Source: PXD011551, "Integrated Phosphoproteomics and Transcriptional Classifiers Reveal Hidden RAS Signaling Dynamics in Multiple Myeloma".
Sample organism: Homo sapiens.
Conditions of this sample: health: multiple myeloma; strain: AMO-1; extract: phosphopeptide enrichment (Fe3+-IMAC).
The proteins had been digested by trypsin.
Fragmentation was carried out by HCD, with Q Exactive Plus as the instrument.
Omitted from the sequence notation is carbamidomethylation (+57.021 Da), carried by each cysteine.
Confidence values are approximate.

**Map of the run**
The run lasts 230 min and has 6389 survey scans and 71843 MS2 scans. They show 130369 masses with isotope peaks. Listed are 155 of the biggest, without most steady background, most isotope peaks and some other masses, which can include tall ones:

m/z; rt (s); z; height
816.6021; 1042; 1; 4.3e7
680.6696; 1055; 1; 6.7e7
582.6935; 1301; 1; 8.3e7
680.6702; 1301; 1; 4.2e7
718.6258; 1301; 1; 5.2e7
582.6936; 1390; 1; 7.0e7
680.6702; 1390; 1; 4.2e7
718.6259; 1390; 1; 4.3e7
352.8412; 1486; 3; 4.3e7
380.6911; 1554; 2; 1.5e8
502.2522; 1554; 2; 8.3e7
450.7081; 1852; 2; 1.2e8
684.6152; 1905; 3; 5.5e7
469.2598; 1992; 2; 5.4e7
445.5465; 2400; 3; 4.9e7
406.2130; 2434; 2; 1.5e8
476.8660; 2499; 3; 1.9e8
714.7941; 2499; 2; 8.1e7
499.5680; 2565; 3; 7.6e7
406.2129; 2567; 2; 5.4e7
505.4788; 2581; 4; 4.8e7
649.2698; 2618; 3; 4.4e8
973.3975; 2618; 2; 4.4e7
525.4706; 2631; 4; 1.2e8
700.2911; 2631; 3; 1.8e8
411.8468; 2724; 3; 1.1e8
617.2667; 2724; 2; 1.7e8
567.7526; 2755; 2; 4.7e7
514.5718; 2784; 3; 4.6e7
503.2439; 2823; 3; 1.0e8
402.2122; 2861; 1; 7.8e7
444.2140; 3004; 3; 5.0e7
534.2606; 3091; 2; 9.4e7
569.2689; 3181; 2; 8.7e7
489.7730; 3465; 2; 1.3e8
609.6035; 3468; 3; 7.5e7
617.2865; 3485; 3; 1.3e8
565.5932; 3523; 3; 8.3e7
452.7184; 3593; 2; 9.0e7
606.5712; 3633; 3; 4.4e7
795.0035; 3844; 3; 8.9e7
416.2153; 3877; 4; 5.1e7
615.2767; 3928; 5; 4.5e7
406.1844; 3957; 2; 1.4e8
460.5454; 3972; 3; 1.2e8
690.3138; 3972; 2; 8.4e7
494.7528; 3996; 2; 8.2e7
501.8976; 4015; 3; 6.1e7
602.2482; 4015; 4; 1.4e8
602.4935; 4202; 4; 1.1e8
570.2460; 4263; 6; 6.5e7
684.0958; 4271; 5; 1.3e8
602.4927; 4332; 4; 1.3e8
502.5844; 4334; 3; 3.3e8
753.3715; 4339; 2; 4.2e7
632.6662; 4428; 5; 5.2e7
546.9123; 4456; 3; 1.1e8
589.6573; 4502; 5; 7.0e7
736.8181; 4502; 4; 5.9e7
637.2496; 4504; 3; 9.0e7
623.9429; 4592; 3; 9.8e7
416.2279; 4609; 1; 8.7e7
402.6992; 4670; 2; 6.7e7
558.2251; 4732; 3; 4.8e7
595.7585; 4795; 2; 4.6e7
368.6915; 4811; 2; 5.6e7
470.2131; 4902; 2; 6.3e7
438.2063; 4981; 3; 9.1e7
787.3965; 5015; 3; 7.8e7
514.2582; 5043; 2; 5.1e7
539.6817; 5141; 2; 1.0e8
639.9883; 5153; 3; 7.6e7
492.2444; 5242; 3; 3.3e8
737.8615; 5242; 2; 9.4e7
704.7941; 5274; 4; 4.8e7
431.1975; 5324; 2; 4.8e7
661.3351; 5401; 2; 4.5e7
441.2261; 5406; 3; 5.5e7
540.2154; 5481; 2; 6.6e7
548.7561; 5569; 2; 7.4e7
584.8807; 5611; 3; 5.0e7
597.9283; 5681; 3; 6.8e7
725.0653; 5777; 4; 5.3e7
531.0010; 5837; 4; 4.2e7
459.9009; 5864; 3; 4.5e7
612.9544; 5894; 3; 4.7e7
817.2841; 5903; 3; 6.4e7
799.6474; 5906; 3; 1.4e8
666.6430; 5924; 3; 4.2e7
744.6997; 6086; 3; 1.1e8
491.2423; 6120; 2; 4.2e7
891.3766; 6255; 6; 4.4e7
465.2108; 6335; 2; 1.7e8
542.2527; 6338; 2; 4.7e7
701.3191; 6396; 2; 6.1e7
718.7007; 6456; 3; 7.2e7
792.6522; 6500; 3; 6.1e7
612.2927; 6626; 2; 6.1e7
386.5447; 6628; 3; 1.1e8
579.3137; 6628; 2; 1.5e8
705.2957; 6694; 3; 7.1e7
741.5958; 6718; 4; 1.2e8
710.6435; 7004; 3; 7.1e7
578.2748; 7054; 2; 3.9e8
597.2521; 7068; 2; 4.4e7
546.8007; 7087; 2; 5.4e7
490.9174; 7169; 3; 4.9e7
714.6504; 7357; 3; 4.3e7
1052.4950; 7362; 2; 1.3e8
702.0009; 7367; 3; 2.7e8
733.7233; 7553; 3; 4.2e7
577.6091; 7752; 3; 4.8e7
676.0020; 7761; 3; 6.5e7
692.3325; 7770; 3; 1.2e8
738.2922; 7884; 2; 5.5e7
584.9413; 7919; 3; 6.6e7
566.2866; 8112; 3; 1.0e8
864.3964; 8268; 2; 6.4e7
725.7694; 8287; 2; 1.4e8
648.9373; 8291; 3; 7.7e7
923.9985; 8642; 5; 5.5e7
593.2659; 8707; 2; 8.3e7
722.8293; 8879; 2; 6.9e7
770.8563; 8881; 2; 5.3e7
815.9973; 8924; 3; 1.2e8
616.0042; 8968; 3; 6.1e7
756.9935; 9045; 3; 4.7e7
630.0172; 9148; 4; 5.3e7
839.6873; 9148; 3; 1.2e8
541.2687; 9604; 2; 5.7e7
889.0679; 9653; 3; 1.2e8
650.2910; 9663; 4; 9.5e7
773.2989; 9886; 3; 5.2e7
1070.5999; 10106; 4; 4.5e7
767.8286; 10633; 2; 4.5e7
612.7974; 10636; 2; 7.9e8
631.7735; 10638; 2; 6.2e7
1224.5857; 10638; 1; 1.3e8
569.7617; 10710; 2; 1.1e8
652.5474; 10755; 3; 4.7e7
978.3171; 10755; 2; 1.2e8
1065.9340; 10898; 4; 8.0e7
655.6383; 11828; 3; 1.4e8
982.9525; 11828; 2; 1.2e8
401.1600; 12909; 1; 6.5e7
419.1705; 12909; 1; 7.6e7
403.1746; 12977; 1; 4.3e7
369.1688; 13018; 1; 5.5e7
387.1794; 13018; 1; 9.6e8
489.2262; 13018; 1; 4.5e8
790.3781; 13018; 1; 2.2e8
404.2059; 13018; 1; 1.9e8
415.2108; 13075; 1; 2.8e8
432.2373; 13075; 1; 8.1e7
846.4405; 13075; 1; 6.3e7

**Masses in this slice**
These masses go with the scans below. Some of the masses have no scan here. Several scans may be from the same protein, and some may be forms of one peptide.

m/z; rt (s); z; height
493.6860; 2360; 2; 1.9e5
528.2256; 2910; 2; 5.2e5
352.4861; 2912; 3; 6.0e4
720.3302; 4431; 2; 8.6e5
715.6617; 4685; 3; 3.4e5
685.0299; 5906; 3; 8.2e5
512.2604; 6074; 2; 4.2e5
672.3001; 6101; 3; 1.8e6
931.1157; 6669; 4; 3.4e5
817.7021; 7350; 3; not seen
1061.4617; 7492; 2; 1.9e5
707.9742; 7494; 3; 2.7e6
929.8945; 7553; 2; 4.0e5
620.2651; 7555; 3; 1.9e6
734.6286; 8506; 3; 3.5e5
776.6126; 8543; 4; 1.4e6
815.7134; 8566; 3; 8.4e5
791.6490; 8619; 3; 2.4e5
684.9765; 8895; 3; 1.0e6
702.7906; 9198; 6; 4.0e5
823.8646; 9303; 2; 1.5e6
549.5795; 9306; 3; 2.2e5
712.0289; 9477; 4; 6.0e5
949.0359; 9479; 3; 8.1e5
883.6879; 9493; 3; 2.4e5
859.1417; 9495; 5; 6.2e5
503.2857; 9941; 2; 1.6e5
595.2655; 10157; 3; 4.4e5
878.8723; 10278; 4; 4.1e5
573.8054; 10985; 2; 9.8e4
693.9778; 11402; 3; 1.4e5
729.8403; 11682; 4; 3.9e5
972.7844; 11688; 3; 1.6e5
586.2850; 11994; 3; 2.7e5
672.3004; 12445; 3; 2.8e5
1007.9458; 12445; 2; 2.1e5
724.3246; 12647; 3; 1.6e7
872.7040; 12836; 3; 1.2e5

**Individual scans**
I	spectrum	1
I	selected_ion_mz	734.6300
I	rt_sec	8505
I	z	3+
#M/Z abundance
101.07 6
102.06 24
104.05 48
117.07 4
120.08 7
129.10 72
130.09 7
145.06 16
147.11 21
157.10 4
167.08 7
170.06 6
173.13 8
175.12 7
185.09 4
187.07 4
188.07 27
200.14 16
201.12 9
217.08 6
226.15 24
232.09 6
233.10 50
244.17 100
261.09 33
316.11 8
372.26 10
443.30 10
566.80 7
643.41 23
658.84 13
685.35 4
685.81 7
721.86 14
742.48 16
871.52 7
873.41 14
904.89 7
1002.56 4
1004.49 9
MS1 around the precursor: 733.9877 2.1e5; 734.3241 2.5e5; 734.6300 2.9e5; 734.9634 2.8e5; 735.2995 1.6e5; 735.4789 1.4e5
Proposed peptides:
#1 MESS[+79.9663]FGS[+79.9663]PSKQESSESLPK	45%
#2 MES[+79.9663]SFGS[+79.9663]PSKQESSESLPK	45%
The site of the modification is ambiguous.
Protein: Activating transcription factor 7-interacting protein 1 (ATF7IP, Q6VMQ6)
Matched peaks (top candidate):
* 101.07 = Q immonium
* 102.06 = E immonium
* 104.05 = M immonium
* 120.08 = F immonium
* 129.10 = y1-H2O+
* 130.09 = y1-NH3+
* 147.11 = y1+
* 157.10 = internal PS-CO
* 167.08 = internal PS-H2O
* 173.13 = internal SL-CO
* 185.09 = internal PS
* 201.12 = internal SL
* 217.08 = internal ES
* 226.15 = y2-H2O+
* 233.10 = a2+
* 244.17 = y2+
* 261.09 = b2+
* 566.80 = y10++
* 658.84 = y12++
* 721.86 = y14-H3PO4++
* 1004.49 = y9+

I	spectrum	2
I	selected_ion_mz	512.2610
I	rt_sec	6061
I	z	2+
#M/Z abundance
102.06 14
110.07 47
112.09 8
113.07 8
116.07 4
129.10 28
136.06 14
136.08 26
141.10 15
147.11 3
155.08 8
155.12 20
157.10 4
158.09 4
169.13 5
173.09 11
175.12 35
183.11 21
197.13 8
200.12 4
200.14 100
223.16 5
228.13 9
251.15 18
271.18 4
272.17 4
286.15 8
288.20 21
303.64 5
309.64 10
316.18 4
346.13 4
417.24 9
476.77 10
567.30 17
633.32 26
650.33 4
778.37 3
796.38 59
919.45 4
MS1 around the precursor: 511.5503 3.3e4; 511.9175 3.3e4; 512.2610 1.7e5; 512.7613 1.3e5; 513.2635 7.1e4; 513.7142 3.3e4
Proposed peptides:
#1 NIYSEELR	90%
Protein: Prelamin-A/C (LMNA, P02545)
Matched peaks:
* 102.06 = E immonium
* 112.09 = R-NH3 immonium
* 136.08 = Y immonium
* 158.09 = y1-NH3+
* 175.12 = y1+
* 200.14 = a2+
* 228.13 = b2+
* 271.18 = y2-NH3+
* 288.20 = y2+
* 346.13 = internal SEE
* 417.24 = y3+
* 633.32 = y5+
* 778.37 = y6-H2O+
* 796.38 = y6+

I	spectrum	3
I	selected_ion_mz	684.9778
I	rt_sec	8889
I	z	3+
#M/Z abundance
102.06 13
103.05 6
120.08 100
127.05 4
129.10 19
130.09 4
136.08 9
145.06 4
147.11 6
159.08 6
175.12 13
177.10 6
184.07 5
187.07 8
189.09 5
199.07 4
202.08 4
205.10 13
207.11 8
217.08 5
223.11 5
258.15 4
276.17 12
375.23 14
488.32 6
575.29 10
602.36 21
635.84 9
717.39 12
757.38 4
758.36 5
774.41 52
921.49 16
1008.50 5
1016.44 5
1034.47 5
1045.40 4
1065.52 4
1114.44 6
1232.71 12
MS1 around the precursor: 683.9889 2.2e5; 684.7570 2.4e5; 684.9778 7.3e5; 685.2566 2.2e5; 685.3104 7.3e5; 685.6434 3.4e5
Proposed peptides:
#1 S[+79.9663]YRSVGGSGGGSFGDNLVTR	40%
#2 SYRS[+79.9663]VGGSGGGSFGDNLVTR	40%
#3 SYRSVGGS[+79.9663]GGGSFGDNLVTR	20%
The site of the modification is ambiguous.
Protein: Prelamin-A/C (LMNA, P02545)
Matched peaks (top candidate):
* 120.08 = F immonium
* 127.05 = internal GS-H2O
* 136.08 = Y immonium
* 145.06 = internal GS
* 175.12 = y1+
* 177.10 = internal FG-CO
* 184.07 = internal GGS-H2O
* 202.08 = internal GGS
* 205.10 = internal FG
* 276.17 = y2+
* 375.23 = y3+
* 488.32 = y4+
* 575.29 = b5-H3PO4+
* 602.36 = y5+
* 717.39 = y6+
* 757.38 = y7-NH3+
* 774.41 = y7+
* 921.49 = y8+
* 1034.47 = b12-H3PO4+
* 1045.40 = b11+
* 1065.52 = y10+
* 1114.44 = b12-H2O+

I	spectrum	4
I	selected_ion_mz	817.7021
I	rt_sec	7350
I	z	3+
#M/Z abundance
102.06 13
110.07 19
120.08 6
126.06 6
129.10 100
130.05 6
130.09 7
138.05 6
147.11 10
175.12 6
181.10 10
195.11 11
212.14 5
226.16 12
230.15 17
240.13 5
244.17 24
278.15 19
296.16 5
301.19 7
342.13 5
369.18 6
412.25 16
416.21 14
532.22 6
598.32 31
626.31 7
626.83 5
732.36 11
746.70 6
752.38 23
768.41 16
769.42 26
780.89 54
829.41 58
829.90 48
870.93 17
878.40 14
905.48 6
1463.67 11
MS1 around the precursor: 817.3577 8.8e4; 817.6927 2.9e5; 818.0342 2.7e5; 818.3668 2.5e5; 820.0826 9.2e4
Proposed peptides:
#1 TKADVT[+79.9663]PPPDGSTTHNLEVS[+79.9663]PK	98%
Protein: Zinc finger protein 217 (ZNF217, O75362)
Matched peaks:
* 102.06 = E immonium
* 110.07 = H immonium
* 129.10 = y1-H2O+
* 130.09 = y1-NH3+
* 147.11 = y1+
* 195.11 = internal PP
* 212.14 = b2-H2O+
* 226.16 = y2-H2O+
* 230.15 = b2+
* 244.17 = y2+
* 301.19 = b3+
* 412.25 = y4-H3PO4+
* 416.21 = b4+
* 598.32 = b6-H3PO4+
* 626.31 = y12-H3PO4++
* 732.36 = y14-H3PO4++
* 780.89 = y15-H3PO4++
* 829.41 = y16-H3PO4++
* 878.40 = y16++
* 905.48 = y8-H3PO4+

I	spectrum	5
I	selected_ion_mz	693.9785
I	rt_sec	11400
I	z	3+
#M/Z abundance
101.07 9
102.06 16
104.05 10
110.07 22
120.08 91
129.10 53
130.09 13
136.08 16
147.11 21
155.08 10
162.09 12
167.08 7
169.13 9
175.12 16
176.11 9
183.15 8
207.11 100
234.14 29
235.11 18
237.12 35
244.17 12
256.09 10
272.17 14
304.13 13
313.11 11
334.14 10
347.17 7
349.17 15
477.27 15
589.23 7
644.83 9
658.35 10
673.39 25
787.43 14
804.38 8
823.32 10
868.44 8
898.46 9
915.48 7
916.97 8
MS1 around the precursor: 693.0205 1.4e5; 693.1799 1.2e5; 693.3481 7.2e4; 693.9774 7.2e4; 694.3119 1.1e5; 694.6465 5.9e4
Proposed peptides:
#1 SFS[+79.9663]ADGFEMLQNPVKDSK	90%
#2 S[+79.9663]FSADGFEMLQNPVKDSK	10%
The site of the modification is ambiguous.
Protein: Retroelement silencing factor 1 (RESF1, Q9HCM1)
Matched peaks (top candidate):
* 101.07 = Q immonium
* 102.06 = E immonium
* 104.05 = M immonium
* 120.08 = F immonium
* 129.10 = y1-H2O+
* 130.09 = y1-NH3+
* 147.11 = y1+
* 207.11 = a2+
* 234.14 = y2+
* 235.11 = b2+
* 304.13 = b3-H3PO4+
* 334.14 = internal GFE
* 349.17 = y3+
* 477.27 = y4+
* 644.83 = y11++
* 673.39 = y6+
* 787.43 = y7+
* 804.38 = y14++
* 823.32 = b8-H3PO4+
* 898.46 = y8-NH3+
* 915.48 = y8+

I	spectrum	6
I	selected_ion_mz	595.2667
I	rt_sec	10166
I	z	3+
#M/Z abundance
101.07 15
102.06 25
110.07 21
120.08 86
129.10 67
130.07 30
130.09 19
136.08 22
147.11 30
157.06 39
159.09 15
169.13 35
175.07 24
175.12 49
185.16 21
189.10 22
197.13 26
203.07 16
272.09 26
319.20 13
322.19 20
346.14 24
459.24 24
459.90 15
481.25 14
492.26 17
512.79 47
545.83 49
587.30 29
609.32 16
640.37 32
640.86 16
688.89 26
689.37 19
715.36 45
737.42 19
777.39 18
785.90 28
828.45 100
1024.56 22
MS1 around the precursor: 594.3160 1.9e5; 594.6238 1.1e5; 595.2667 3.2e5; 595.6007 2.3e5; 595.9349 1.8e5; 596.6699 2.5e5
Proposed peptides:
#1 SDS[+79.9663]FENPVLQQHFR	90%
#2 S[+79.9663]DSFENPVLQQHFR	5%
The site of the modification is ambiguous.
Protein: X-ray repair cross-complementing protein 6 (XRCC6, P12956)
Matched peaks (top candidate):
* 101.07 = Q immonium
* 102.06 = E immonium
* 110.07 = H immonium
* 120.08 = F immonium
* 169.13 = internal PV-CO
* 175.07 = a2+
* 175.12 = y1+
* 197.13 = internal PV
* 203.07 = b2+
* 272.09 = b3-H3PO4+
* 322.19 = y2+
* 459.24 = y3+
* 512.79 = y8++
* 587.30 = y4+
* 715.36 = y5+
* 828.45 = y6+
* 1024.56 = y8+

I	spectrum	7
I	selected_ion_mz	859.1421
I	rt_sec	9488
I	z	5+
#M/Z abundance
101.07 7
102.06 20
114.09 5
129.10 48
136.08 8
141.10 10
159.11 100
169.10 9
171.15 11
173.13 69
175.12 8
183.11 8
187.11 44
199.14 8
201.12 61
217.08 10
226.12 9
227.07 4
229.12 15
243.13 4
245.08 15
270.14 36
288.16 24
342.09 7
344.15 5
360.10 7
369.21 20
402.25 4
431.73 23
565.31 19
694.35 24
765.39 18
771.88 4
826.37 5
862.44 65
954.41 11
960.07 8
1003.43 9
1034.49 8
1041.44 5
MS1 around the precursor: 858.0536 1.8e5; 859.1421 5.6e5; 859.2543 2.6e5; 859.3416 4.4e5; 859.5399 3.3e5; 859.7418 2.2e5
Proposed peptides:
#1 SVTVVEDDEDEDGDDLLHHHHGSHCS[+79.9663]SS[+79.9663]GDPAEYNLR at M+1	15%
#2 SVTVVEDDEDEDGDDLLHHHHGS[+79.9663]HCSSS[+79.9663]GDPAEYNLR at M+1	15%
#3 SVTVVEDDEDEDGDDLLHHHHGSHCSS[+79.9663]S[+79.9663]GDPAEYNLR at M+1	15%
#4 SVTVVEDDEDEDGDDLLHHHHGSHCS[+79.9663]S[+79.9663]SGDPAEYNLR at M+1	15%
The site of the modification is ambiguous.
Protein: Prelamin-A/C (LMNA, P02545), if the peptide is right
Matched peaks (top candidate):
* 102.06 = E immonium
* 136.08 = Y immonium
* 159.11 = a2+
* 169.10 = b2-H2O+
* 171.15 = internal VV-CO
* 173.13 = internal VT-CO
* 175.12 = y1+
* 183.11 = internal VT-H2O
* 187.11 = b2+
* 199.14 = internal VV
* 201.12 = internal VT
* 217.08 = internal ED-CO
* 227.07 = internal ED-H2O
* 229.12 = internal VE
* 245.08 = internal ED
* 270.14 = b3-H2O+
* 288.16 = b3+
* 342.09 = internal EDD-H2O
* 344.15 = internal VED
* 360.10 = internal EDD
* 369.21 = b4-H2O+
* 402.25 = y3+
* 431.73 = y7++
* 565.31 = y4+
* 694.35 = y5+
* 765.39 = y6+
* 862.44 = y7+
* 1034.49 = y9+

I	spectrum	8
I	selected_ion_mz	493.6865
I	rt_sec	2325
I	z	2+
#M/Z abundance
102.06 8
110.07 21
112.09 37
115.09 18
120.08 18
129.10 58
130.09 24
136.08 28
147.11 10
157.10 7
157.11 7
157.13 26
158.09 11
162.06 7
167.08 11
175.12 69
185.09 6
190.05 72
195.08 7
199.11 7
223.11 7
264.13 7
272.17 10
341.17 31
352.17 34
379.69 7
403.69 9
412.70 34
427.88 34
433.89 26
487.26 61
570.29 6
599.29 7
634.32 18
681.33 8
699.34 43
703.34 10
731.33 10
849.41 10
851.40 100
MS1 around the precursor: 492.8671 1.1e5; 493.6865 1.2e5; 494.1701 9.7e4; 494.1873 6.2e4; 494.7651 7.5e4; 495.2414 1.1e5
Proposed peptides:
#1 [+42.0106]-M[+15.9949]ET[+79.9663]PSQR	80%
Protein: Prelamin-A/C (LMNA, P02545), if the peptide is right
Matched peaks:
* 102.06 = E immonium
* 112.09 = R-NH3 immonium
* 157.11 = y1-H2O+
* 158.09 = y1-NH3+
* 162.06 = a1+
* 175.12 = y1+
* 190.05 = b1+
* 487.26 = y4+
* 570.29 = y5-H3PO4+
* 699.34 = y6-H3PO4+

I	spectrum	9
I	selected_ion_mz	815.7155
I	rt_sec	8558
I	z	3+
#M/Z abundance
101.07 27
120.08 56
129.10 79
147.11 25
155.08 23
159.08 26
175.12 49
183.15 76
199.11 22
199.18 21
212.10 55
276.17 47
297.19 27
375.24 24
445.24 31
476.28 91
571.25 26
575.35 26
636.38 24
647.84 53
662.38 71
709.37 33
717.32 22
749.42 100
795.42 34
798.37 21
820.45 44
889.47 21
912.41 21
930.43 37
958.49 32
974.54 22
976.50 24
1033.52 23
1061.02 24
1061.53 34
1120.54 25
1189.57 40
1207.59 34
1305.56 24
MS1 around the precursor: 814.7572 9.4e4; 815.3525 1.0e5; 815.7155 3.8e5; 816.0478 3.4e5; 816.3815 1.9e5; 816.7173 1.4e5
Proposed peptides:
#1 ASASGSGAQVGGPISSGSS[+79.9663]ASSVTVTR	95%
Protein: Prelamin-A/C (LMNA, P02545)
Matched peaks:
* 101.07 = Q immonium
* 155.08 = internal GP
* 159.08 = b2+
* 175.12 = y1+
* 212.10 = b3-H2O+
* 276.17 = y2+
* 375.24 = y3+
* 445.24 = y9-H3PO4++
* 476.28 = y4+
* 571.25 = b8-H2O+
* 575.35 = y5+
* 662.38 = y6+
* 709.37 = y15-H3PO4++
* 717.32 = b9+
* 749.42 = y7+
* 798.37 = b10-H2O+
* 820.45 = y8+
* 889.47 = y9-H3PO4+
* 912.41 = b12-H2O+
* 930.43 = b12+
* 976.50 = y10-H3PO4+
* 1207.59 = y13-H3PO4+
* 1305.56 = y13+

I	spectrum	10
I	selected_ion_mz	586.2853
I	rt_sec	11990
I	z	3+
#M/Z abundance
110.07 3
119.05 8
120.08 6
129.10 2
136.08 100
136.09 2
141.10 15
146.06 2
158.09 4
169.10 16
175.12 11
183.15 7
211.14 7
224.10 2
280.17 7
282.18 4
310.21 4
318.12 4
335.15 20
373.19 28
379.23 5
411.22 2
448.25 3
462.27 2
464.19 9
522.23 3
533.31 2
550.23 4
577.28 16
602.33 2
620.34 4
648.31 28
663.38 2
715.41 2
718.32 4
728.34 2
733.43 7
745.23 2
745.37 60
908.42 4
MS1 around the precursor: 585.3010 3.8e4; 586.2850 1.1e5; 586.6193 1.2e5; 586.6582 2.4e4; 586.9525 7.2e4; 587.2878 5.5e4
Proposed peptides:
#1 ATS[+79.9663]PLVSLYPALECR	80%
#2 AT[+79.9663]SPLVSLYPALECR	15%
The site of the modification is ambiguous.
Protein: OTU domain-containing protein 5 (OTUD5, Q96G74)
Matched peaks (top candidate):
* 136.08 = Y immonium
* 141.10 = internal PA-CO
* 158.09 = y1-NH3+
* 169.10 = internal PA
* 175.12 = y1+
* 183.15 = internal PL-CO
* 211.14 = internal PL
* 282.18 = internal PAL
* 310.21 = internal PLV
* 318.12 = y2-NH3+
* 335.15 = y2+
* 373.19 = y6++
* 411.22 = internal PALE
* 464.19 = y3+
* 522.23 = a5+
* 550.23 = b5+
* 577.28 = y4+
* 648.31 = y5+
* 718.32 = b7-H2O+
* 728.34 = y6-NH3+
* 745.37 = y6+
* 908.42 = y7+

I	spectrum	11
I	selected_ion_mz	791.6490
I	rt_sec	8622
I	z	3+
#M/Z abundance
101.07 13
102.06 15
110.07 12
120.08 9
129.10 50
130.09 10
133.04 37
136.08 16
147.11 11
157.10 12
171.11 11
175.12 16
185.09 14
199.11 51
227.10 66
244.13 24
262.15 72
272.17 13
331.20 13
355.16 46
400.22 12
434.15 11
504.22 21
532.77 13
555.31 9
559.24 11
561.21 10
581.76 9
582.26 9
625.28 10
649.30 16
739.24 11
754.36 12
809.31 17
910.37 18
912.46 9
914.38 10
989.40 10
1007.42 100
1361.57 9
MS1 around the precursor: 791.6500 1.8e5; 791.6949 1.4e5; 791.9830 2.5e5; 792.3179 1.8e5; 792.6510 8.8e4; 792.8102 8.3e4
Proposed peptides:
#1 NPS[+79.9663]TVCLCPEQPTCSNADSR	75%
#2 NPST[+79.9663]VCLCPEQPTCSNADSR	15%
The site of the modification is ambiguous.
Protein: UPF0488 protein C8orf33 (C8orf33, Q9H7E9)
Matched peaks (top candidate):
* 101.07 = Q immonium
* 102.06 = E immonium
* 133.04 = C(cam) immonium
* 175.12 = y1+
* 262.15 = y2+
* 355.16 = internal PEQ
* 434.15 = internal CLC
* 504.22 = y9++
* 559.24 = y10-H2O++
* 561.21 = b5-H2O+
* 649.30 = y6+
* 739.24 = b6+
* 754.36 = b7-H3PO4+
* 809.31 = y7+
* 910.37 = y8+
* 914.38 = b8-H3PO4+
* 989.40 = y9-H2O+
* 1007.42 = y9+
* 1361.57 = y12+

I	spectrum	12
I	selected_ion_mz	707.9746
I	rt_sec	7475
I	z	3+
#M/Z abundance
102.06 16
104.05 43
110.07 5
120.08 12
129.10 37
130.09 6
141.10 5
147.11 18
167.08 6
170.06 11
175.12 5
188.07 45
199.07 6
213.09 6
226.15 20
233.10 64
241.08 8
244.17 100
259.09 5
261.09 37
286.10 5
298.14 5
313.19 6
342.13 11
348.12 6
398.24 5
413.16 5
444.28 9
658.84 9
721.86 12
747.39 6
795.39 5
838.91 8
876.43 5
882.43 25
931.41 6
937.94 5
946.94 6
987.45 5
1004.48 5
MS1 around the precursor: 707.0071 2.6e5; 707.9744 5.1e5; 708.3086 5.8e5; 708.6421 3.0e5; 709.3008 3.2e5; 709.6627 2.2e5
Proposed peptides:
#1 MESSFGS[+79.9663]PSKQESSESLPK	95%
Protein: Activating transcription factor 7-interacting protein 1 (ATF7IP, Q6VMQ6)
Matched peaks:
* 102.06 = E immonium
* 104.05 = M immonium
* 120.08 = F immonium
* 129.10 = y1-H2O+
* 130.09 = y1-NH3+
* 147.11 = y1+
* 226.15 = y2-H2O+
* 233.10 = a2+
* 244.17 = y2+
* 261.09 = b2+
* 313.19 = internal PSK
* 348.12 = b3+
* 444.28 = y4+
* 658.84 = y12++
* 721.86 = y14-H3PO4++
* 747.39 = y7+
* 795.39 = y15-H3PO4++
* 838.91 = y16-H3PO4++
* 876.43 = y8+
* 882.43 = y17-H3PO4++
* 931.41 = y17++
* 946.94 = y18-H3PO4++
* 987.45 = y9-NH3+
* 1004.48 = y9+

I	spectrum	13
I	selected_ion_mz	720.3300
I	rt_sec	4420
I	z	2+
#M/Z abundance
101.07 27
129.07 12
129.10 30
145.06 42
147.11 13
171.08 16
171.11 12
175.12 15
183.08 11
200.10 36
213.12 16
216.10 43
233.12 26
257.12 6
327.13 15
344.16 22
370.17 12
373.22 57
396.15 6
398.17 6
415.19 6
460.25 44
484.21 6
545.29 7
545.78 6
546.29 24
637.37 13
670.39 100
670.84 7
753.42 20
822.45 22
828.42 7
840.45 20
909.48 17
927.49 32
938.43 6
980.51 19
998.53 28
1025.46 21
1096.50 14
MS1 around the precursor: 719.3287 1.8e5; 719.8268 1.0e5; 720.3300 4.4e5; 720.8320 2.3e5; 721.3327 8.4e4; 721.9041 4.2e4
Proposed peptides:
#1 SGAQASST[+79.9663]PLSPTR	95%
Protein: Prelamin-A/C (LMNA, P02545)
Matched peaks:
* 101.07 = Q immonium
* 129.07 = internal GA
* 145.06 = b2+
* 175.12 = y1+
* 200.10 = internal AQ
* 216.10 = b3+
* 257.12 = internal GAQ
* 327.13 = b4-NH3+
* 344.16 = b4+
* 373.22 = y3+
* 398.17 = b5-NH3+
* 415.19 = b5+
* 460.25 = y4+
* 484.21 = b6-H2O+
* 670.39 = y6+
* 753.42 = y7-H3PO4+
* 840.45 = y8-H3PO4+
* 927.49 = y9-H3PO4+
* 938.43 = y8+
* 998.53 = y10-H3PO4+
* 1025.46 = y9+
* 1096.50 = y10+

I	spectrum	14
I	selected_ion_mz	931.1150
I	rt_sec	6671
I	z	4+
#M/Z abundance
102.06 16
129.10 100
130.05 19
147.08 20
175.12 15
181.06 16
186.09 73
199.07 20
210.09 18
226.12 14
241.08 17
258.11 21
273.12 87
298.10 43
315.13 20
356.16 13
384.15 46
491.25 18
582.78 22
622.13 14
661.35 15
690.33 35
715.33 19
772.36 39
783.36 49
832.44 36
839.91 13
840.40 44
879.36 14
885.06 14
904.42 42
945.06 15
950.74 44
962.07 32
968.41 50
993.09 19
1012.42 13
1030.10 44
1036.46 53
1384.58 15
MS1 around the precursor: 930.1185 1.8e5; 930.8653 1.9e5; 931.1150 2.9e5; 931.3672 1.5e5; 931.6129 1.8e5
Proposed peptides:
#1 ES[+79.9663]GQEGS[+79.9663]TDNDDSSSEKELGETNKGSCAGLSQEK at M+1	10%
#2 ES[+79.9663]GQEGSTDNDDS[+79.9663]SSEKELGETNKGSCAGLSQEK at M+1	5%
#3 ESGQEGS[+79.9663]TDNDDS[+79.9663]SSEKELGETNKGSCAGLSQEK at M+1	5%
#4 ES[+79.9663]GQEGSTDNDDSS[+79.9663]SEKELGETNKGSCAGLSQEK at M+1	5%
The site of the modification is ambiguous.
Protein: Zinc finger protein 217 (ZNF217, O75362), if the peptide is right
Matched peaks (top candidate):
* 102.06 = a1+
* 129.10 = y1-H2O+
* 199.07 = b2-H3PO4+
* 315.13 = internal GQE
* 384.15 = b4-H3PO4+
* 491.25 = y4+
* 582.78 = y11++
* 661.35 = y6+
* 690.33 = y13++
* 783.36 = y15++
* 839.91 = y16++
* 904.42 = y17++
* 1036.46 = y10+
* 1384.58 = y26-NH3++

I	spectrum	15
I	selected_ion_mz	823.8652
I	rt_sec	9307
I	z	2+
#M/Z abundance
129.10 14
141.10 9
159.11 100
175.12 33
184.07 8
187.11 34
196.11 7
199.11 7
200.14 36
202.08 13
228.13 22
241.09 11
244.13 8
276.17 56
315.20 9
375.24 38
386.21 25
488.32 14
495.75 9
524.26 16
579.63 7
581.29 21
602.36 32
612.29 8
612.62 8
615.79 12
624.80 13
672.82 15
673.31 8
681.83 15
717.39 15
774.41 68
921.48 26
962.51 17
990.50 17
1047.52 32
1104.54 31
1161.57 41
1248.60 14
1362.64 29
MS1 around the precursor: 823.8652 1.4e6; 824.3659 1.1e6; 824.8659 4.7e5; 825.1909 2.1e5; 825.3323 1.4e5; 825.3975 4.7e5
Proposed peptides:
#1 SVGGSGGGS[+79.9663]FGDNLVTR	99%
Protein: Prelamin-A/C (LMNA, P02545)
Matched peaks:
* 159.11 = a2+
* 175.12 = y1+
* 184.07 = internal GGS-H2O
* 187.11 = b2+
* 200.14 = internal NL-CO
* 202.08 = internal GGS
* 228.13 = internal NL
* 244.13 = b3+
* 276.17 = y2+
* 375.24 = y3+
* 488.32 = y4+
* 495.75 = y9-H3PO4++
* 524.26 = y10-H3PO4++
* 581.29 = y12-H3PO4++
* 602.36 = y5+
* 624.80 = y13-H3PO4++
* 681.83 = y15-H3PO4++
* 717.39 = y6+
* 774.41 = y7+
* 921.48 = y8+
* 990.50 = y9-H3PO4+
* 1047.52 = y10-H3PO4+
* 1104.54 = y11-H3PO4+
* 1161.57 = y12-H3PO4+
* 1248.60 = y13-H3PO4+
* 1362.64 = y15-H3PO4+

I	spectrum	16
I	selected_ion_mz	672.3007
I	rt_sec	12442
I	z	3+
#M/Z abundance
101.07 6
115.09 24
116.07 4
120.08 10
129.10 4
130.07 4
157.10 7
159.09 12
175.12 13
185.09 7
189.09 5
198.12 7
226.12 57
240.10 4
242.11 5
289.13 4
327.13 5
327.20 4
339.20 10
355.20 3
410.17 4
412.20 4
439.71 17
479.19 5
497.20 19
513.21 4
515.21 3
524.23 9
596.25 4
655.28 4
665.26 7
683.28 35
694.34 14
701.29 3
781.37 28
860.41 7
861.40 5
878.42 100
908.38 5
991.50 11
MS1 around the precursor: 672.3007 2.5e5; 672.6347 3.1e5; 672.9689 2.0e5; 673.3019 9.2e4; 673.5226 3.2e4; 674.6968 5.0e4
Proposed peptides:
#1 STS[+79.9663]EGAWPQLPSGLSMMR	90%
#2 S[+79.9663]TSEGAWPQLPSGLSMMR	5%
The site of the modification is ambiguous.
Protein: Gasdermin-D (GSDMD, P57764)
Matched peaks (top candidate):
* 101.07 = Q immonium
* 157.10 = internal PS-CO
* 159.09 = W immonium
* 175.12 = y1+
* 185.09 = internal PS
* 189.09 = b2+
* 198.12 = internal PQ-CO
* 226.12 = internal PQ
* 242.11 = internal PSG
* 289.13 = y2-NH3+
* 339.20 = internal PQL
* 355.20 = internal LPSG
* 412.20 = internal WPQ
* 439.71 = y8++
* 515.21 = b6-H3PO4+
* 524.23 = y4+
* 694.34 = y6+
* 701.29 = b7-H3PO4+
* 781.37 = y7+
* 860.41 = y8-H2O+
* 861.40 = y8-NH3+
* 878.42 = y8+
* 991.50 = y9+

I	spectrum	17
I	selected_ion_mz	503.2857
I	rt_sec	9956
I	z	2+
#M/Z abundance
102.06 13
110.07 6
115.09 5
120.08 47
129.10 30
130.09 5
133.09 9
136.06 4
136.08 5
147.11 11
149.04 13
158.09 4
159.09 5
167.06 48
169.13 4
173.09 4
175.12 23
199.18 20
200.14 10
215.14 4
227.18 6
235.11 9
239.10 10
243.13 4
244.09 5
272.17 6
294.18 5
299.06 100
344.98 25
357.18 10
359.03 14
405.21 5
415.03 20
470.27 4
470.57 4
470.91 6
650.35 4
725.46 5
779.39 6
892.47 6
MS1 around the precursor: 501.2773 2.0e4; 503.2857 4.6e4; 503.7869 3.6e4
Proposed peptides:
#1 ILELDQFK	95%
Protein: X-ray repair cross-complementing protein 6 (XRCC6, P12956)
Matched peaks:
* 102.06 = E immonium
* 120.08 = F immonium
* 129.10 = y1-H2O+
* 130.09 = y1-NH3+
* 147.11 = y1+
* 199.18 = a2+
* 227.18 = b2+
* 294.18 = y2+
* 357.18 = internal LDQ
* 405.21 = y3-NH3+
* 650.35 = y5+
* 779.39 = y6+

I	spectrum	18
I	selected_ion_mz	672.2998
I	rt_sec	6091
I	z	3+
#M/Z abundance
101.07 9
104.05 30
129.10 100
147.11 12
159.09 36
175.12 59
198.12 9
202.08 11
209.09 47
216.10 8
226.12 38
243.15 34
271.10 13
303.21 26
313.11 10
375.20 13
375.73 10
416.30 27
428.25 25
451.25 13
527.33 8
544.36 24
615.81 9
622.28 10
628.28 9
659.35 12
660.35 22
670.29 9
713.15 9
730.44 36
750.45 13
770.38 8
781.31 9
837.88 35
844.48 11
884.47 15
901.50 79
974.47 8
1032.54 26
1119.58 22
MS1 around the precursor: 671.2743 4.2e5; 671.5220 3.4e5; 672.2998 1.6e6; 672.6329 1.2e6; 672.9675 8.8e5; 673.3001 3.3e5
Proposed peptides:
#1 NKS[+79.9663]NEDQSMGNWQIKR	95%
Protein: Prelamin-A/C (LMNA, P02545)
Matched peaks:
* 101.07 = Q immonium
* 104.05 = M immonium
* 159.09 = W immonium
* 175.12 = y1+
* 216.10 = internal QS
* 226.12 = b2-NH3+
* 243.15 = b2+
* 303.21 = y2+
* 416.30 = y3+
* 451.25 = y7++
* 527.33 = y4-NH3+
* 544.36 = y4+
* 615.81 = y10-NH3++
* 670.29 = b6-H3PO4+
* 730.44 = y5+
* 837.88 = y14-H3PO4++
* 844.48 = y6+
* 884.47 = y7-NH3+
* 901.50 = y7+
* 1032.54 = y8+
* 1119.58 = y9+

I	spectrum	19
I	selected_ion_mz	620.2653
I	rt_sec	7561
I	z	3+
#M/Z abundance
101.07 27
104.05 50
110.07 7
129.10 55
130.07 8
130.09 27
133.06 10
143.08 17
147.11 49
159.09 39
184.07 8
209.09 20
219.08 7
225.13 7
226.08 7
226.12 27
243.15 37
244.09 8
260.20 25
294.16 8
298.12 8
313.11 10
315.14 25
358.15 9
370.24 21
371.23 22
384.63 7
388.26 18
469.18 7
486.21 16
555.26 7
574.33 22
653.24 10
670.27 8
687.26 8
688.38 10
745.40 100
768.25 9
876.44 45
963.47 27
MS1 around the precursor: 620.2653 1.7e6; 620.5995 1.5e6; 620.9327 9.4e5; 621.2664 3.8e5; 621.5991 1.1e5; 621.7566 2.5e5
Relative to scan 18, the neutral mass is about 156.10 Da lighter. Shared peaks include that scan's b2+. Moved by the same mass: that scan's y2+ to 147.11 (y1+ here), y3+ to 260.20 (y2+ here), y4+ to 388.26 (y3+ here), y5+ to 574.33 (y4+ here), y6+ to 688.38 (y5+ here).
Proposed peptides:
#1 NKS[+79.9663]NEDQSMGNWQIK	99%
Protein: Prelamin-A/C (LMNA, P02545)
Matched peaks:
* 101.07 = Q immonium
* 104.05 = M immonium
* 129.10 = y1-H2O+
* 130.09 = y1-NH3+
* 147.11 = y1+
* 159.09 = W immonium
* 219.08 = internal SM
* 225.13 = b2-H2O+
* 226.08 = internal NE-H2O
* 226.12 = b2-NH3+
* 243.15 = b2+
* 244.09 = internal NE
* 260.20 = y2+
* 315.14 = internal WQ
* 358.15 = internal GNW
* 370.24 = y3-H2O+
* 371.23 = y3-NH3+
* 384.63 = b6++
* 388.26 = y3+
* 486.21 = internal GNWQ
* 555.26 = b5-H3PO4+
* 574.33 = y4+
* 688.38 = y5+
* 745.40 = y6+
* 768.25 = b6+
* 876.44 = y7+
* 963.47 = y8+

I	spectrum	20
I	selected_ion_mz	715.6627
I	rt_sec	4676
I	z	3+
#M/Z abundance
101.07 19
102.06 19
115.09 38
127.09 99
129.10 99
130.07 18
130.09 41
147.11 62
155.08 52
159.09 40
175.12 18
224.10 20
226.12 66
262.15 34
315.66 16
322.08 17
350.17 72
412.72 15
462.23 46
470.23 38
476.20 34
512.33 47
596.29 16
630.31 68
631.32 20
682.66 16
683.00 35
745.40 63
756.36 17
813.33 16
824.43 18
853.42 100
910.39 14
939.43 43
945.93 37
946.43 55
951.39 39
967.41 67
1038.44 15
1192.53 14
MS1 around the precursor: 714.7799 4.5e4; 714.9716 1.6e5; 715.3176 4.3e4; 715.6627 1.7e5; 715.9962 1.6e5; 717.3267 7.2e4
Proposed peptides:
#1 LRNKS[+79.9663]NEDQSM[+15.9949]GNWQIK at M+1	90%
Protein: Prelamin-A/C (LMNA, P02545)
Matched peaks:
* 101.07 = Q immonium
* 102.06 = E immonium
* 127.09 = b2-NH3++
* 129.10 = y1-H2O+
* 130.09 = y1-NH3+
* 147.11 = y1+
* 159.09 = W immonium
* 412.72 = b7-H3PO4++
* 470.23 = b8-H3PO4++
* 512.33 = b4+
* 682.66 = precursor-H3PO4+++
* 683.00 = precursor-H3PO4+++ 13C
* 745.40 = y6+
* 824.43 = b7-H3PO4+

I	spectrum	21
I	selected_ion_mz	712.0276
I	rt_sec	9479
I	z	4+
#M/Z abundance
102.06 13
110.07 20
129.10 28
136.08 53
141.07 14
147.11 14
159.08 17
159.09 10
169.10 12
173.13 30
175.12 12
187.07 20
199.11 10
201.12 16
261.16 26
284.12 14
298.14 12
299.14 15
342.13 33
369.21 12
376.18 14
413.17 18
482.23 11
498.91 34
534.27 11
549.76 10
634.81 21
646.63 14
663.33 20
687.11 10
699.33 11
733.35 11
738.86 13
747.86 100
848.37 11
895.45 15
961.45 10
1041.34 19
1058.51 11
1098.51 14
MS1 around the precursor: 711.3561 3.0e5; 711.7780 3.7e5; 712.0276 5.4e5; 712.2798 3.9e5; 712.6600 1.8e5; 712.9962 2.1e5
Proposed peptides:
#1 GEGGS[+79.9663]EDGS[+79.9663]EDGLPEGIHLDKNDDGGK at M+1	90%
Protein: Zinc finger protein 217 (ZNF217, O75362)
Matched peaks:
* 102.06 = E immonium
* 110.07 = H immonium
* 129.10 = y1-H2O+
* 147.11 = y1+
* 159.08 = a2+
* 187.07 = b2+
* 261.16 = y3+
* 284.12 = internal PEG
* 376.18 = y4+
* 498.91 = y14+++
* 534.27 = internal PEGIH
* 549.76 = y10++
* 634.81 = y12++
* 699.33 = y13++
* 733.35 = y7+
* 738.86 = y14-H2O++
* 747.86 = y14++
* 848.37 = y8+
* 961.45 = y9+
* 1098.51 = y10+

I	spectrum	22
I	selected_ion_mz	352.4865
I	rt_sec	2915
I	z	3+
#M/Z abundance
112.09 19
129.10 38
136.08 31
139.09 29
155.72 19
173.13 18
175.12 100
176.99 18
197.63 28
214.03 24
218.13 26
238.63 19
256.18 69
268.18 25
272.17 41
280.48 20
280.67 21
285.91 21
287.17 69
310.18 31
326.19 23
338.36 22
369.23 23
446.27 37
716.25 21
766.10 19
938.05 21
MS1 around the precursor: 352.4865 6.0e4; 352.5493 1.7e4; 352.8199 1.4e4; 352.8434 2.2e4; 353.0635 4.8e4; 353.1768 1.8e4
Proposed peptides:
#1 RVS[+79.9663]PS[+79.9663]PPR	98%
Protein: Zinc finger protein 318 (ZNF318, Q5VUA4)
Matched peaks:
* 112.09 = R-NH3 immonium
* 175.12 = y1+
* 256.18 = b2+
* 272.17 = y2+
* 369.23 = y3+

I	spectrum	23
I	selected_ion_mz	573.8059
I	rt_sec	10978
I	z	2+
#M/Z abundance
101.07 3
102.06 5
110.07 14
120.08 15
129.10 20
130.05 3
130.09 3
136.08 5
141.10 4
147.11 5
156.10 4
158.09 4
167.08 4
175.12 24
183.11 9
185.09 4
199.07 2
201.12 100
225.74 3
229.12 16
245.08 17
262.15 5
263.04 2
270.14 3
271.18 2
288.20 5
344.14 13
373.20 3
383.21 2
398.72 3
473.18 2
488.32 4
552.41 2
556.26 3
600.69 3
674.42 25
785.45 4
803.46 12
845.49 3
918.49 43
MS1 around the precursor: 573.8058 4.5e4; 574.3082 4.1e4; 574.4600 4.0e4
Proposed peptides:
#1 DIDEVSSLLR	99%
Protein: T-complex protein 1 subunit theta (CCT8, P50990)
Matched peaks:
* 102.06 = E immonium
* 158.09 = y1-NH3+
* 175.12 = y1+
* 201.12 = a2+
* 229.12 = b2+
* 245.08 = internal DE
* 271.18 = y2-NH3+
* 288.20 = y2+
* 344.14 = b3+
* 473.18 = b4+
* 488.32 = y4+
* 674.42 = y6+
* 785.45 = y7-H2O+
* 803.46 = y7+
* 918.49 = y8+

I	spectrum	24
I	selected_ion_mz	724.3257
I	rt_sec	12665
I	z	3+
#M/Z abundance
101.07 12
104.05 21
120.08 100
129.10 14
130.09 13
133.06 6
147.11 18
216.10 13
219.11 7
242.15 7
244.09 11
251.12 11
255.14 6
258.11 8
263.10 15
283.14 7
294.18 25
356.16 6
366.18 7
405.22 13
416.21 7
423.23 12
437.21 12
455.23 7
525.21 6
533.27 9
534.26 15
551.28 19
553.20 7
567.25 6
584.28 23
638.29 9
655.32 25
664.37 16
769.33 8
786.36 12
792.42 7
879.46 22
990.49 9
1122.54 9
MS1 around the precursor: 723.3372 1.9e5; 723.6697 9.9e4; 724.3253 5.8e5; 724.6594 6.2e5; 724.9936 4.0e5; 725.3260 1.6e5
Proposed peptides:
#1 ATS[+79.9663]NVFAMFDQSQIQEFK	60%
#2 AT[+79.9663]SNVFAMFDQSQIQEFK	40%
The site of the modification is ambiguous.
Protein: Myosin regulatory light polypeptide 9 (MYL9, P24844) (or a close relative)
Matched peaks (top candidate):
* 101.07 = Q immonium
* 104.05 = M immonium
* 120.08 = F immonium
* 129.10 = y1-H2O+
* 130.09 = y1-NH3+
* 147.11 = y1+
* 216.10 = internal QS
* 219.11 = internal FA
* 242.15 = internal QI
* 244.09 = internal DQ
* 258.11 = internal QE
* 263.10 = internal FD
* 294.18 = y2+
* 356.16 = b4-H3PO4+
* 405.22 = y3-H2O+
* 423.23 = y3+
* 455.23 = b5-H3PO4+
* 525.21 = a5+
* 533.27 = y4-H2O+
* 534.26 = y4-NH3+
* 551.28 = y4+
* 553.20 = b5+
* 664.37 = y5+
* 792.42 = y6+
* 879.46 = y7+
* 990.49 = y8-NH3+
* 1122.54 = y9+

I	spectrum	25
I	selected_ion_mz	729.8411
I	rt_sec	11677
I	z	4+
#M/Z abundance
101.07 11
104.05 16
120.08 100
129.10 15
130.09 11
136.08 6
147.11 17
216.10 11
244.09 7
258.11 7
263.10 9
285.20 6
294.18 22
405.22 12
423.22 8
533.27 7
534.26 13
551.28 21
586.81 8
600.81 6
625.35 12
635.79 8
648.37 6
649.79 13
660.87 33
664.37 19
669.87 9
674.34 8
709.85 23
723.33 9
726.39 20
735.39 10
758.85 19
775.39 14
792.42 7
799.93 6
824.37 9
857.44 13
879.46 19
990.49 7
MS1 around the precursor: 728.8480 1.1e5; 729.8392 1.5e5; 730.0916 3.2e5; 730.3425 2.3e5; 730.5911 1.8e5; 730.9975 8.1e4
Proposed peptides:
#1 KRPQRAT[+79.9663]S[+79.9663]NVFAMFDQSQIQEFK	99%
Protein: Myosin regulatory light polypeptide 9 (MYL9, P24844) (or a close relative)
Matched peaks:
* 101.07 = Q immonium
* 104.05 = M immonium
* 120.08 = F immonium
* 129.10 = y1-H2O+
* 130.09 = y1-NH3+
* 147.11 = y1+
* 216.10 = internal QS
* 244.09 = internal DQ
* 258.11 = internal QE
* 263.10 = internal FD
* 285.20 = b2+
* 294.18 = y2+
* 405.22 = y3-H2O+
* 423.22 = y3+
* 533.27 = y4-H2O+
* 534.26 = y4-NH3+
* 551.28 = y4+
* 600.81 = b10-H3PO4++
* 649.79 = b10++
* 664.37 = y5+
* 674.34 = b11-H3PO4++
* 709.85 = b12-H3PO4++
* 723.33 = b11++
* 758.85 = b12++
* 792.42 = y6+
* 824.37 = b13++
* 879.46 = y7+
* 990.49 = y8-NH3+

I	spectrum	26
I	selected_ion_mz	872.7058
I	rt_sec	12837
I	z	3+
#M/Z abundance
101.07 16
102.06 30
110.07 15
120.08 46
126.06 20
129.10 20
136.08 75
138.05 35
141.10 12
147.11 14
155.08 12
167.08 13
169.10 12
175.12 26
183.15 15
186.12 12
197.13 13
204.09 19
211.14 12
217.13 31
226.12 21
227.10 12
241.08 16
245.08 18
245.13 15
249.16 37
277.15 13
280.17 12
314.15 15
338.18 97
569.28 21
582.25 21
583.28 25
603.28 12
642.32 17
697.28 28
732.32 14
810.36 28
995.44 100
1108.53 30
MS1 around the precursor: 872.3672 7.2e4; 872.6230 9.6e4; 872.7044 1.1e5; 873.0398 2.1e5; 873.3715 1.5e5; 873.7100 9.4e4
Proposed peptides:
#1 YIS[+79.9663]QEEGPLS[+79.9663]PFLGQLDEDYR	99%
Protein: Zinc finger protein 318 (ZNF318, Q5VUA4)
Matched peaks:
* 101.07 = Q immonium
* 102.06 = E immonium
* 120.08 = F immonium
* 136.08 = Y immonium
* 155.08 = internal GP
* 175.12 = y1+
* 183.15 = internal PL-CO
* 211.14 = internal PL
* 217.13 = internal PF-CO
* 245.08 = internal DE
* 245.13 = internal PF
* 249.16 = a2+
* 277.15 = b2+
* 338.18 = y2+
* 582.25 = y4+
* 603.28 = b5-H3PO4+
* 697.28 = y5+
* 732.32 = b6-H3PO4+
* 810.36 = y6+
* 995.44 = y8+
* 1108.53 = y9+

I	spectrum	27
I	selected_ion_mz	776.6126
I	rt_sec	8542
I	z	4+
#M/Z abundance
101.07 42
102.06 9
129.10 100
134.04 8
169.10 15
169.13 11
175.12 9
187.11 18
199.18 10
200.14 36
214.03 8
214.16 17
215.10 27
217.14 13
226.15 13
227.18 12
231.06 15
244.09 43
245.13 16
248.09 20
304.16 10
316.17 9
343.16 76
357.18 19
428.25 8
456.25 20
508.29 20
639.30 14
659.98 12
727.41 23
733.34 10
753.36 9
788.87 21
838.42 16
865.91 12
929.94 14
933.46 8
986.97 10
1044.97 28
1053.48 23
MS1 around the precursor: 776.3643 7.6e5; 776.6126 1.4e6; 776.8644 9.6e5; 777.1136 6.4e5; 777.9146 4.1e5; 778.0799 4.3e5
Proposed peptides:
#1 VDQIIMAKPAGGPKPPS[+79.9663]GKKDWDDDQND at M+1	60%
Protein: T-complex protein 1 subunit theta (CCT8, P50990), if the peptide is right
Matched peaks:
* 101.07 = Q immonium
* 134.04 = y1+
* 187.11 = a2+
* 215.10 = b2+
* 231.06 = y2-NH3+
* 248.09 = y2+
* 316.17 = internal IMA
* 343.16 = b3+
* 357.18 = internal DQI
* 428.25 = a4+
* 456.25 = b4+
* 508.29 = internal PAGGPK
* 1053.48 = y20-H3PO4++

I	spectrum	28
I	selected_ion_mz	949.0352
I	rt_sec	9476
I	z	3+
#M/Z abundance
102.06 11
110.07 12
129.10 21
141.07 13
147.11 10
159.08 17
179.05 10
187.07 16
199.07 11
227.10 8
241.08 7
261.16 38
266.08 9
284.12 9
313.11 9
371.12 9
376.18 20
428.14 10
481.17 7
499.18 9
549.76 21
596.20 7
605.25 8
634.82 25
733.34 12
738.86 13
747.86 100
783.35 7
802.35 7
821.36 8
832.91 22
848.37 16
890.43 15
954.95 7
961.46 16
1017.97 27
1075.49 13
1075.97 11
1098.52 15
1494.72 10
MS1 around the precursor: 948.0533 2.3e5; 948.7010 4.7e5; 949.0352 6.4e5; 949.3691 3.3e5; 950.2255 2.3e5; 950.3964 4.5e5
Proposed peptides:
#1 GEGGS[+79.9663]EDGS[+79.9663]EDGLPEGIHLDKNDDGGK at M+1	99%
Protein: Zinc finger protein 217 (ZNF217, O75362)
Matched peaks:
* 102.06 = E immonium
* 110.07 = H immonium
* 129.10 = y1-H2O+
* 147.11 = y1+
* 159.08 = a2+
* 187.07 = b2+
* 227.10 = internal PE
* 261.16 = y3+
* 284.12 = internal PEG
* 376.18 = y4+
* 499.18 = b6-H3PO4+
* 549.76 = y10++
* 605.25 = y6+
* 634.82 = y12++
* 733.34 = y7+
* 738.86 = y14-H2O++
* 747.86 = y14++
* 832.91 = y16++
* 848.37 = y8+
* 890.43 = y17++
* 954.95 = y18++
* 961.46 = y9+
* 1017.97 = y20-H3PO4++
* 1075.49 = y21-H3PO4++
* 1098.52 = y10+
* 1494.72 = y14+

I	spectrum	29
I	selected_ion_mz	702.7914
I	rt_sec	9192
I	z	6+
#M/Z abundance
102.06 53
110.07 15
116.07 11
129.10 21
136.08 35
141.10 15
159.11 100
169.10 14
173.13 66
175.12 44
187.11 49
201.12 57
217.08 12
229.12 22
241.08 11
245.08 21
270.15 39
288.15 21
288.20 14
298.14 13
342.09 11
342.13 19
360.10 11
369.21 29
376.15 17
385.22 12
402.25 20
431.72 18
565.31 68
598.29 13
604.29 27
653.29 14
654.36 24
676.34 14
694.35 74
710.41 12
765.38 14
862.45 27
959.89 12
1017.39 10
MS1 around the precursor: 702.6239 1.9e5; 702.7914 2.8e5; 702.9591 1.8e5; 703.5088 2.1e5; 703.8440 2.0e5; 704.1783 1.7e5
Proposed peptides:
#1 SVTVVEDDEDEDGDDLLHHHHGSHCSSS[+79.9663]GDPAEYNLR at M+1	35%
#2 SVTVVEDDEDEDGDDLLHHHHGSHCSS[+79.9663]SGDPAEYNLR at M+1	25%
#3 SVTVVEDDEDEDGDDLLHHHHGSHCS[+79.9663]SSGDPAEYNLR at M+1	20%
#4 SVTVVEDDEDEDGDDLLHHHHGS[+79.9663]HCSSSGDPAEYNLR at M+1	5%
The site of the modification is ambiguous.
Protein: Prelamin-A/C (LMNA, P02545)
Matched peaks (top candidate):
* 102.06 = E immonium
* 110.07 = H immonium
* 136.08 = Y immonium
* 159.11 = a2+
* 169.10 = b2-H2O+
* 173.13 = internal VT-CO
* 175.12 = y1+
* 187.11 = b2+
* 201.12 = internal VT
* 217.08 = internal ED-CO
* 229.12 = internal VE
* 245.08 = internal ED
* 270.15 = b3-H2O+
* 288.15 = b3+
* 288.20 = y2+
* 298.14 = internal PAE
* 342.09 = internal EDD-H2O
* 360.10 = internal EDD
* 369.21 = b4-H2O+
* 385.22 = y3-NH3+
* 402.25 = y3+
* 431.72 = y7++
* 565.31 = y4+
* 676.34 = y5-H2O+
* 694.35 = y5+
* 765.38 = y6+
* 862.45 = y7+

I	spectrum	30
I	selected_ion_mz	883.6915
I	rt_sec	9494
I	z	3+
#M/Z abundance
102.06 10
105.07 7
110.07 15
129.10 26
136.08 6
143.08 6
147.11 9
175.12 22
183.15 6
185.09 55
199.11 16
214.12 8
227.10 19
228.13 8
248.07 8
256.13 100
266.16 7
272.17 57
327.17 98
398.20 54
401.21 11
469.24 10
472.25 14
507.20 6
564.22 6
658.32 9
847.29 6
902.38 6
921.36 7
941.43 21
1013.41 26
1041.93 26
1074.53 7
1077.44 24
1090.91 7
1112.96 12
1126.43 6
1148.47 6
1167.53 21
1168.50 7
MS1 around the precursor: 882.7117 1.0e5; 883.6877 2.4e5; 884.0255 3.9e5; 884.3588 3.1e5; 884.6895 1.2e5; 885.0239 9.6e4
Proposed peptides:
#1 AAAAAAGPS[+79.9663]PGSGPGDS[+79.9663]PEGPEGEAPER	70%
#2 AAAAAAGPS[+79.9663]PGS[+79.9663]GPGDSPEGPEGEAPER	10%
#3 AAAAAAGPSPGS[+79.9663]GPGDS[+79.9663]PEGPEGEAPER	5%
The site of the modification is ambiguous.
Protein: Vacuolar protein sorting-associated protein 51 homolog (VPS51, Q9UID3)
Matched peaks (top candidate):
* 102.06 = E immonium
* 143.08 = b2+
* 175.12 = y1+
* 214.12 = b3+
* 401.21 = y3+
* 472.25 = y4+
* 658.32 = y6+
* 902.38 = b11+
* 941.43 = y9+
* 1167.53 = y11+

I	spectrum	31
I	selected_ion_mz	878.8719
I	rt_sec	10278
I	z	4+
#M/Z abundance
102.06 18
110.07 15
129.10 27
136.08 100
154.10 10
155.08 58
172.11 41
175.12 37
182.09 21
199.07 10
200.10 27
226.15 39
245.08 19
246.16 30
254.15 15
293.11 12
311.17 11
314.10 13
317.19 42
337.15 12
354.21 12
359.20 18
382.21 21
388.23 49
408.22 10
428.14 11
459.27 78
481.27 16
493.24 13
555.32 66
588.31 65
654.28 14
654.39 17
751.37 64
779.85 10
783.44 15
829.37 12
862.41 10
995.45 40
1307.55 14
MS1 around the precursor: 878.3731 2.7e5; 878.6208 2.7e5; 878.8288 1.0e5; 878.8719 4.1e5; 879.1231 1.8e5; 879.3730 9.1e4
Proposed peptides:
#1 QAPGVGAVGGGS[+79.9663]PEREEVGAGYNS[+79.9663]EDEYEAAAAR at M+2	85%
Protein: OTU domain-containing protein 5 (OTUD5, Q96G74)
Matched peaks:
* 102.06 = E immonium
* 136.08 = Y immonium
* 155.08 = internal PG
* 172.11 = a2+
* 175.12 = y1+
* 182.09 = b2-H2O+
* 200.10 = b2+
* 245.08 = internal ED
* 246.16 = y2+
* 254.15 = internal PGV
* 293.11 = internal EY
* 311.17 = internal PGVG
* 317.19 = y3+
* 337.15 = b4-NH3+
* 382.21 = internal PGVGA
* 388.23 = y4+
* 459.27 = y5+
* 481.27 = internal PGVGAV
* 493.24 = b6-NH3+
* 588.31 = y6+
* 654.28 = y12-H3PO4++
* 751.37 = y7+
* 862.41 = y8-H2O+
* 995.45 = y9+
* 1307.55 = y12-H3PO4+

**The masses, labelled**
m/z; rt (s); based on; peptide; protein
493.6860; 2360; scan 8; [+42.0106]-M[+15.9949]ET[+79.9663]PSQR (uncertain); LMNA, if the peptide is right
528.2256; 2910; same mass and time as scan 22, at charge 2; RVS[+79.9663]PS[+79.9663]PPR; ZNF318
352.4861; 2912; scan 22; RVS[+79.9663]PS[+79.9663]PPR; ZNF318
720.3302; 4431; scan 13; SGAQASST[+79.9663]PLSPTR; LMNA
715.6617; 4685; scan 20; LRNKS[+79.9663]NEDQSM[+15.9949]GNWQIK at M+1; LMNA
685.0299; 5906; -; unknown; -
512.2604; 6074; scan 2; NIYSEELR; LMNA
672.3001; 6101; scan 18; NKS[+79.9663]NEDQSMGNWQIKR; LMNA
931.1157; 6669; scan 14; ES[+79.9663]GQEGS[+79.9663]TDNDDSSSEKELGETNKGSCAGLSQEK at M+1 (only a guess); ZNF217, if the peptide is right
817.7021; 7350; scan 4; TKADVT[+79.9663]PPPDGSTTHNLEVS[+79.9663]PK; ZNF217
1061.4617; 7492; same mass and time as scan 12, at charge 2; MESSFGS[+79.9663]PSKQESSESLPK; ATF7IP
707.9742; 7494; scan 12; MESSFGS[+79.9663]PSKQESSESLPK; ATF7IP
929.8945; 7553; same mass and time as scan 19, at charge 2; NKS[+79.9663]NEDQSMGNWQIK; LMNA
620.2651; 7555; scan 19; NKS[+79.9663]NEDQSMGNWQIK; LMNA
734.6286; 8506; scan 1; MESS[+79.9663]FGS[+79.9663]PSKQESSESLPK (site uncertain); ATF7IP
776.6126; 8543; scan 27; VDQIIMAKPAGGPKPPS[+79.9663]GKKDWDDDQND at M+1 (uncertain); CCT8, if the peptide is right
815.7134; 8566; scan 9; ASASGSGAQVGGPISSGSS[+79.9663]ASSVTVTR; LMNA
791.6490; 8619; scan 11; NPS[+79.9663]TVCLCPEQPTCSNADSR (site uncertain); C8orf33
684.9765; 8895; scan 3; S[+79.9663]YRSVGGSGGGSFGDNLVTR (site uncertain); LMNA
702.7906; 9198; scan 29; SVTVVEDDEDEDGDDLLHHHHGSHCSSS[+79.9663]GDPAEYNLR at M+1 (site uncertain); LMNA
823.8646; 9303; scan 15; SVGGSGGGS[+79.9663]FGDNLVTR; LMNA
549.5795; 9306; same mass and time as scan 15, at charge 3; SVGGSGGGS[+79.9663]FGDNLVTR; LMNA
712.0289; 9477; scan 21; GEGGS[+79.9663]EDGS[+79.9663]EDGLPEGIHLDKNDDGGK at M+1; ZNF217
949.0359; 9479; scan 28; GEGGS[+79.9663]EDGS[+79.9663]EDGLPEGIHLDKNDDGGK at M+1; ZNF217
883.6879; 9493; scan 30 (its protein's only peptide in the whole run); AAAAAAGPS[+79.9663]PGSGPGDS[+79.9663]PEGPEGEAPER (site uncertain); VPS51 (rests on one peptide)
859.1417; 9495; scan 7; SVTVVEDDEDEDGDDLLHHHHGSHCS[+79.9663]SS[+79.9663]GDPAEYNLR at M+1 (only a guess); LMNA, if the peptide is right
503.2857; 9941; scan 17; ILELDQFK; XRCC6
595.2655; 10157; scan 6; SDS[+79.9663]FENPVLQQHFR (site uncertain); XRCC6
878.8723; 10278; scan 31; QAPGVGAVGGGS[+79.9663]PEREEVGAGYNS[+79.9663]EDEYEAAAAR at M+2; OTUD5
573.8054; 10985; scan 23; DIDEVSSLLR; CCT8
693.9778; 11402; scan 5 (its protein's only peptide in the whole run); SFS[+79.9663]ADGFEMLQNPVKDSK (site uncertain); RESF1 (rests on one peptide)
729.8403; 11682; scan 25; KRPQRAT[+79.9663]S[+79.9663]NVFAMFDQSQIQEFK; MYL9 (or a close relative)
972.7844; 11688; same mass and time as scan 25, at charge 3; KRPQRAT[+79.9663]S[+79.9663]NVFAMFDQSQIQEFK; MYL9 (or a close relative)
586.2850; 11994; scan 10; ATS[+79.9663]PLVSLYPALECR (site uncertain); OTUD5
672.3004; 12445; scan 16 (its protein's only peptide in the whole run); STS[+79.9663]EGAWPQLPSGLSMMR (site uncertain); GSDMD (rests on one peptide)
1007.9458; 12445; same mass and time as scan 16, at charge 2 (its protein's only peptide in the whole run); STS[+79.9663]EGAWPQLPSGLSMMR (site uncertain); GSDMD (rests on one peptide)
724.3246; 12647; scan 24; ATS[+79.9663]NVFAMFDQSQIQEFK (site uncertain); MYL9 (or a close relative)
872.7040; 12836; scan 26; YIS[+79.9663]QEEGPLS[+79.9663]PFLGQLDEDYR; ZNF318

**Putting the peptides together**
- Scans 2, 3, 9, 13, 15, 18, 19, 20 and 29: 9 peptides of Prelamin-A/C (LMNA, P02545). These scans cover residues 12-25, 209-216, 454-471, 546-582 and 598-644 of its 664 residues. Scans 7 and 8 may belong here too.
- Scans 4, 21 and 28: 2 peptides of Zinc finger protein 217 (ZNF217, O75362). These scans cover residues 437-463 and 643-664 of its 1048 residues. Scan 14 may belong here too.
- Scans 6 and 17: 2 peptides of X-ray repair cross-complementing protein 6 (XRCC6, P12956). These scans cover residues 116-123 and 475-488 of its 609 residues.
- Scans 10 and 31: 2 peptides of OTU domain-containing protein 5 (OTUD5, Q96G74). These scans cover residues 154-187 and 506-520 of its 571 residues.
- Scans 22 and 26: 2 peptides of Zinc finger protein 318 (ZNF318, Q5VUA4). These scans cover residues 77-84 and 205-225 of its 2279 residues.
- Scans 24 and 25: 2 peptides of Myosin regulatory light polypeptide 9 (MYL9, P24844). These scans cover residues 13-35 of its 172 residues. Each could also come from a close relative.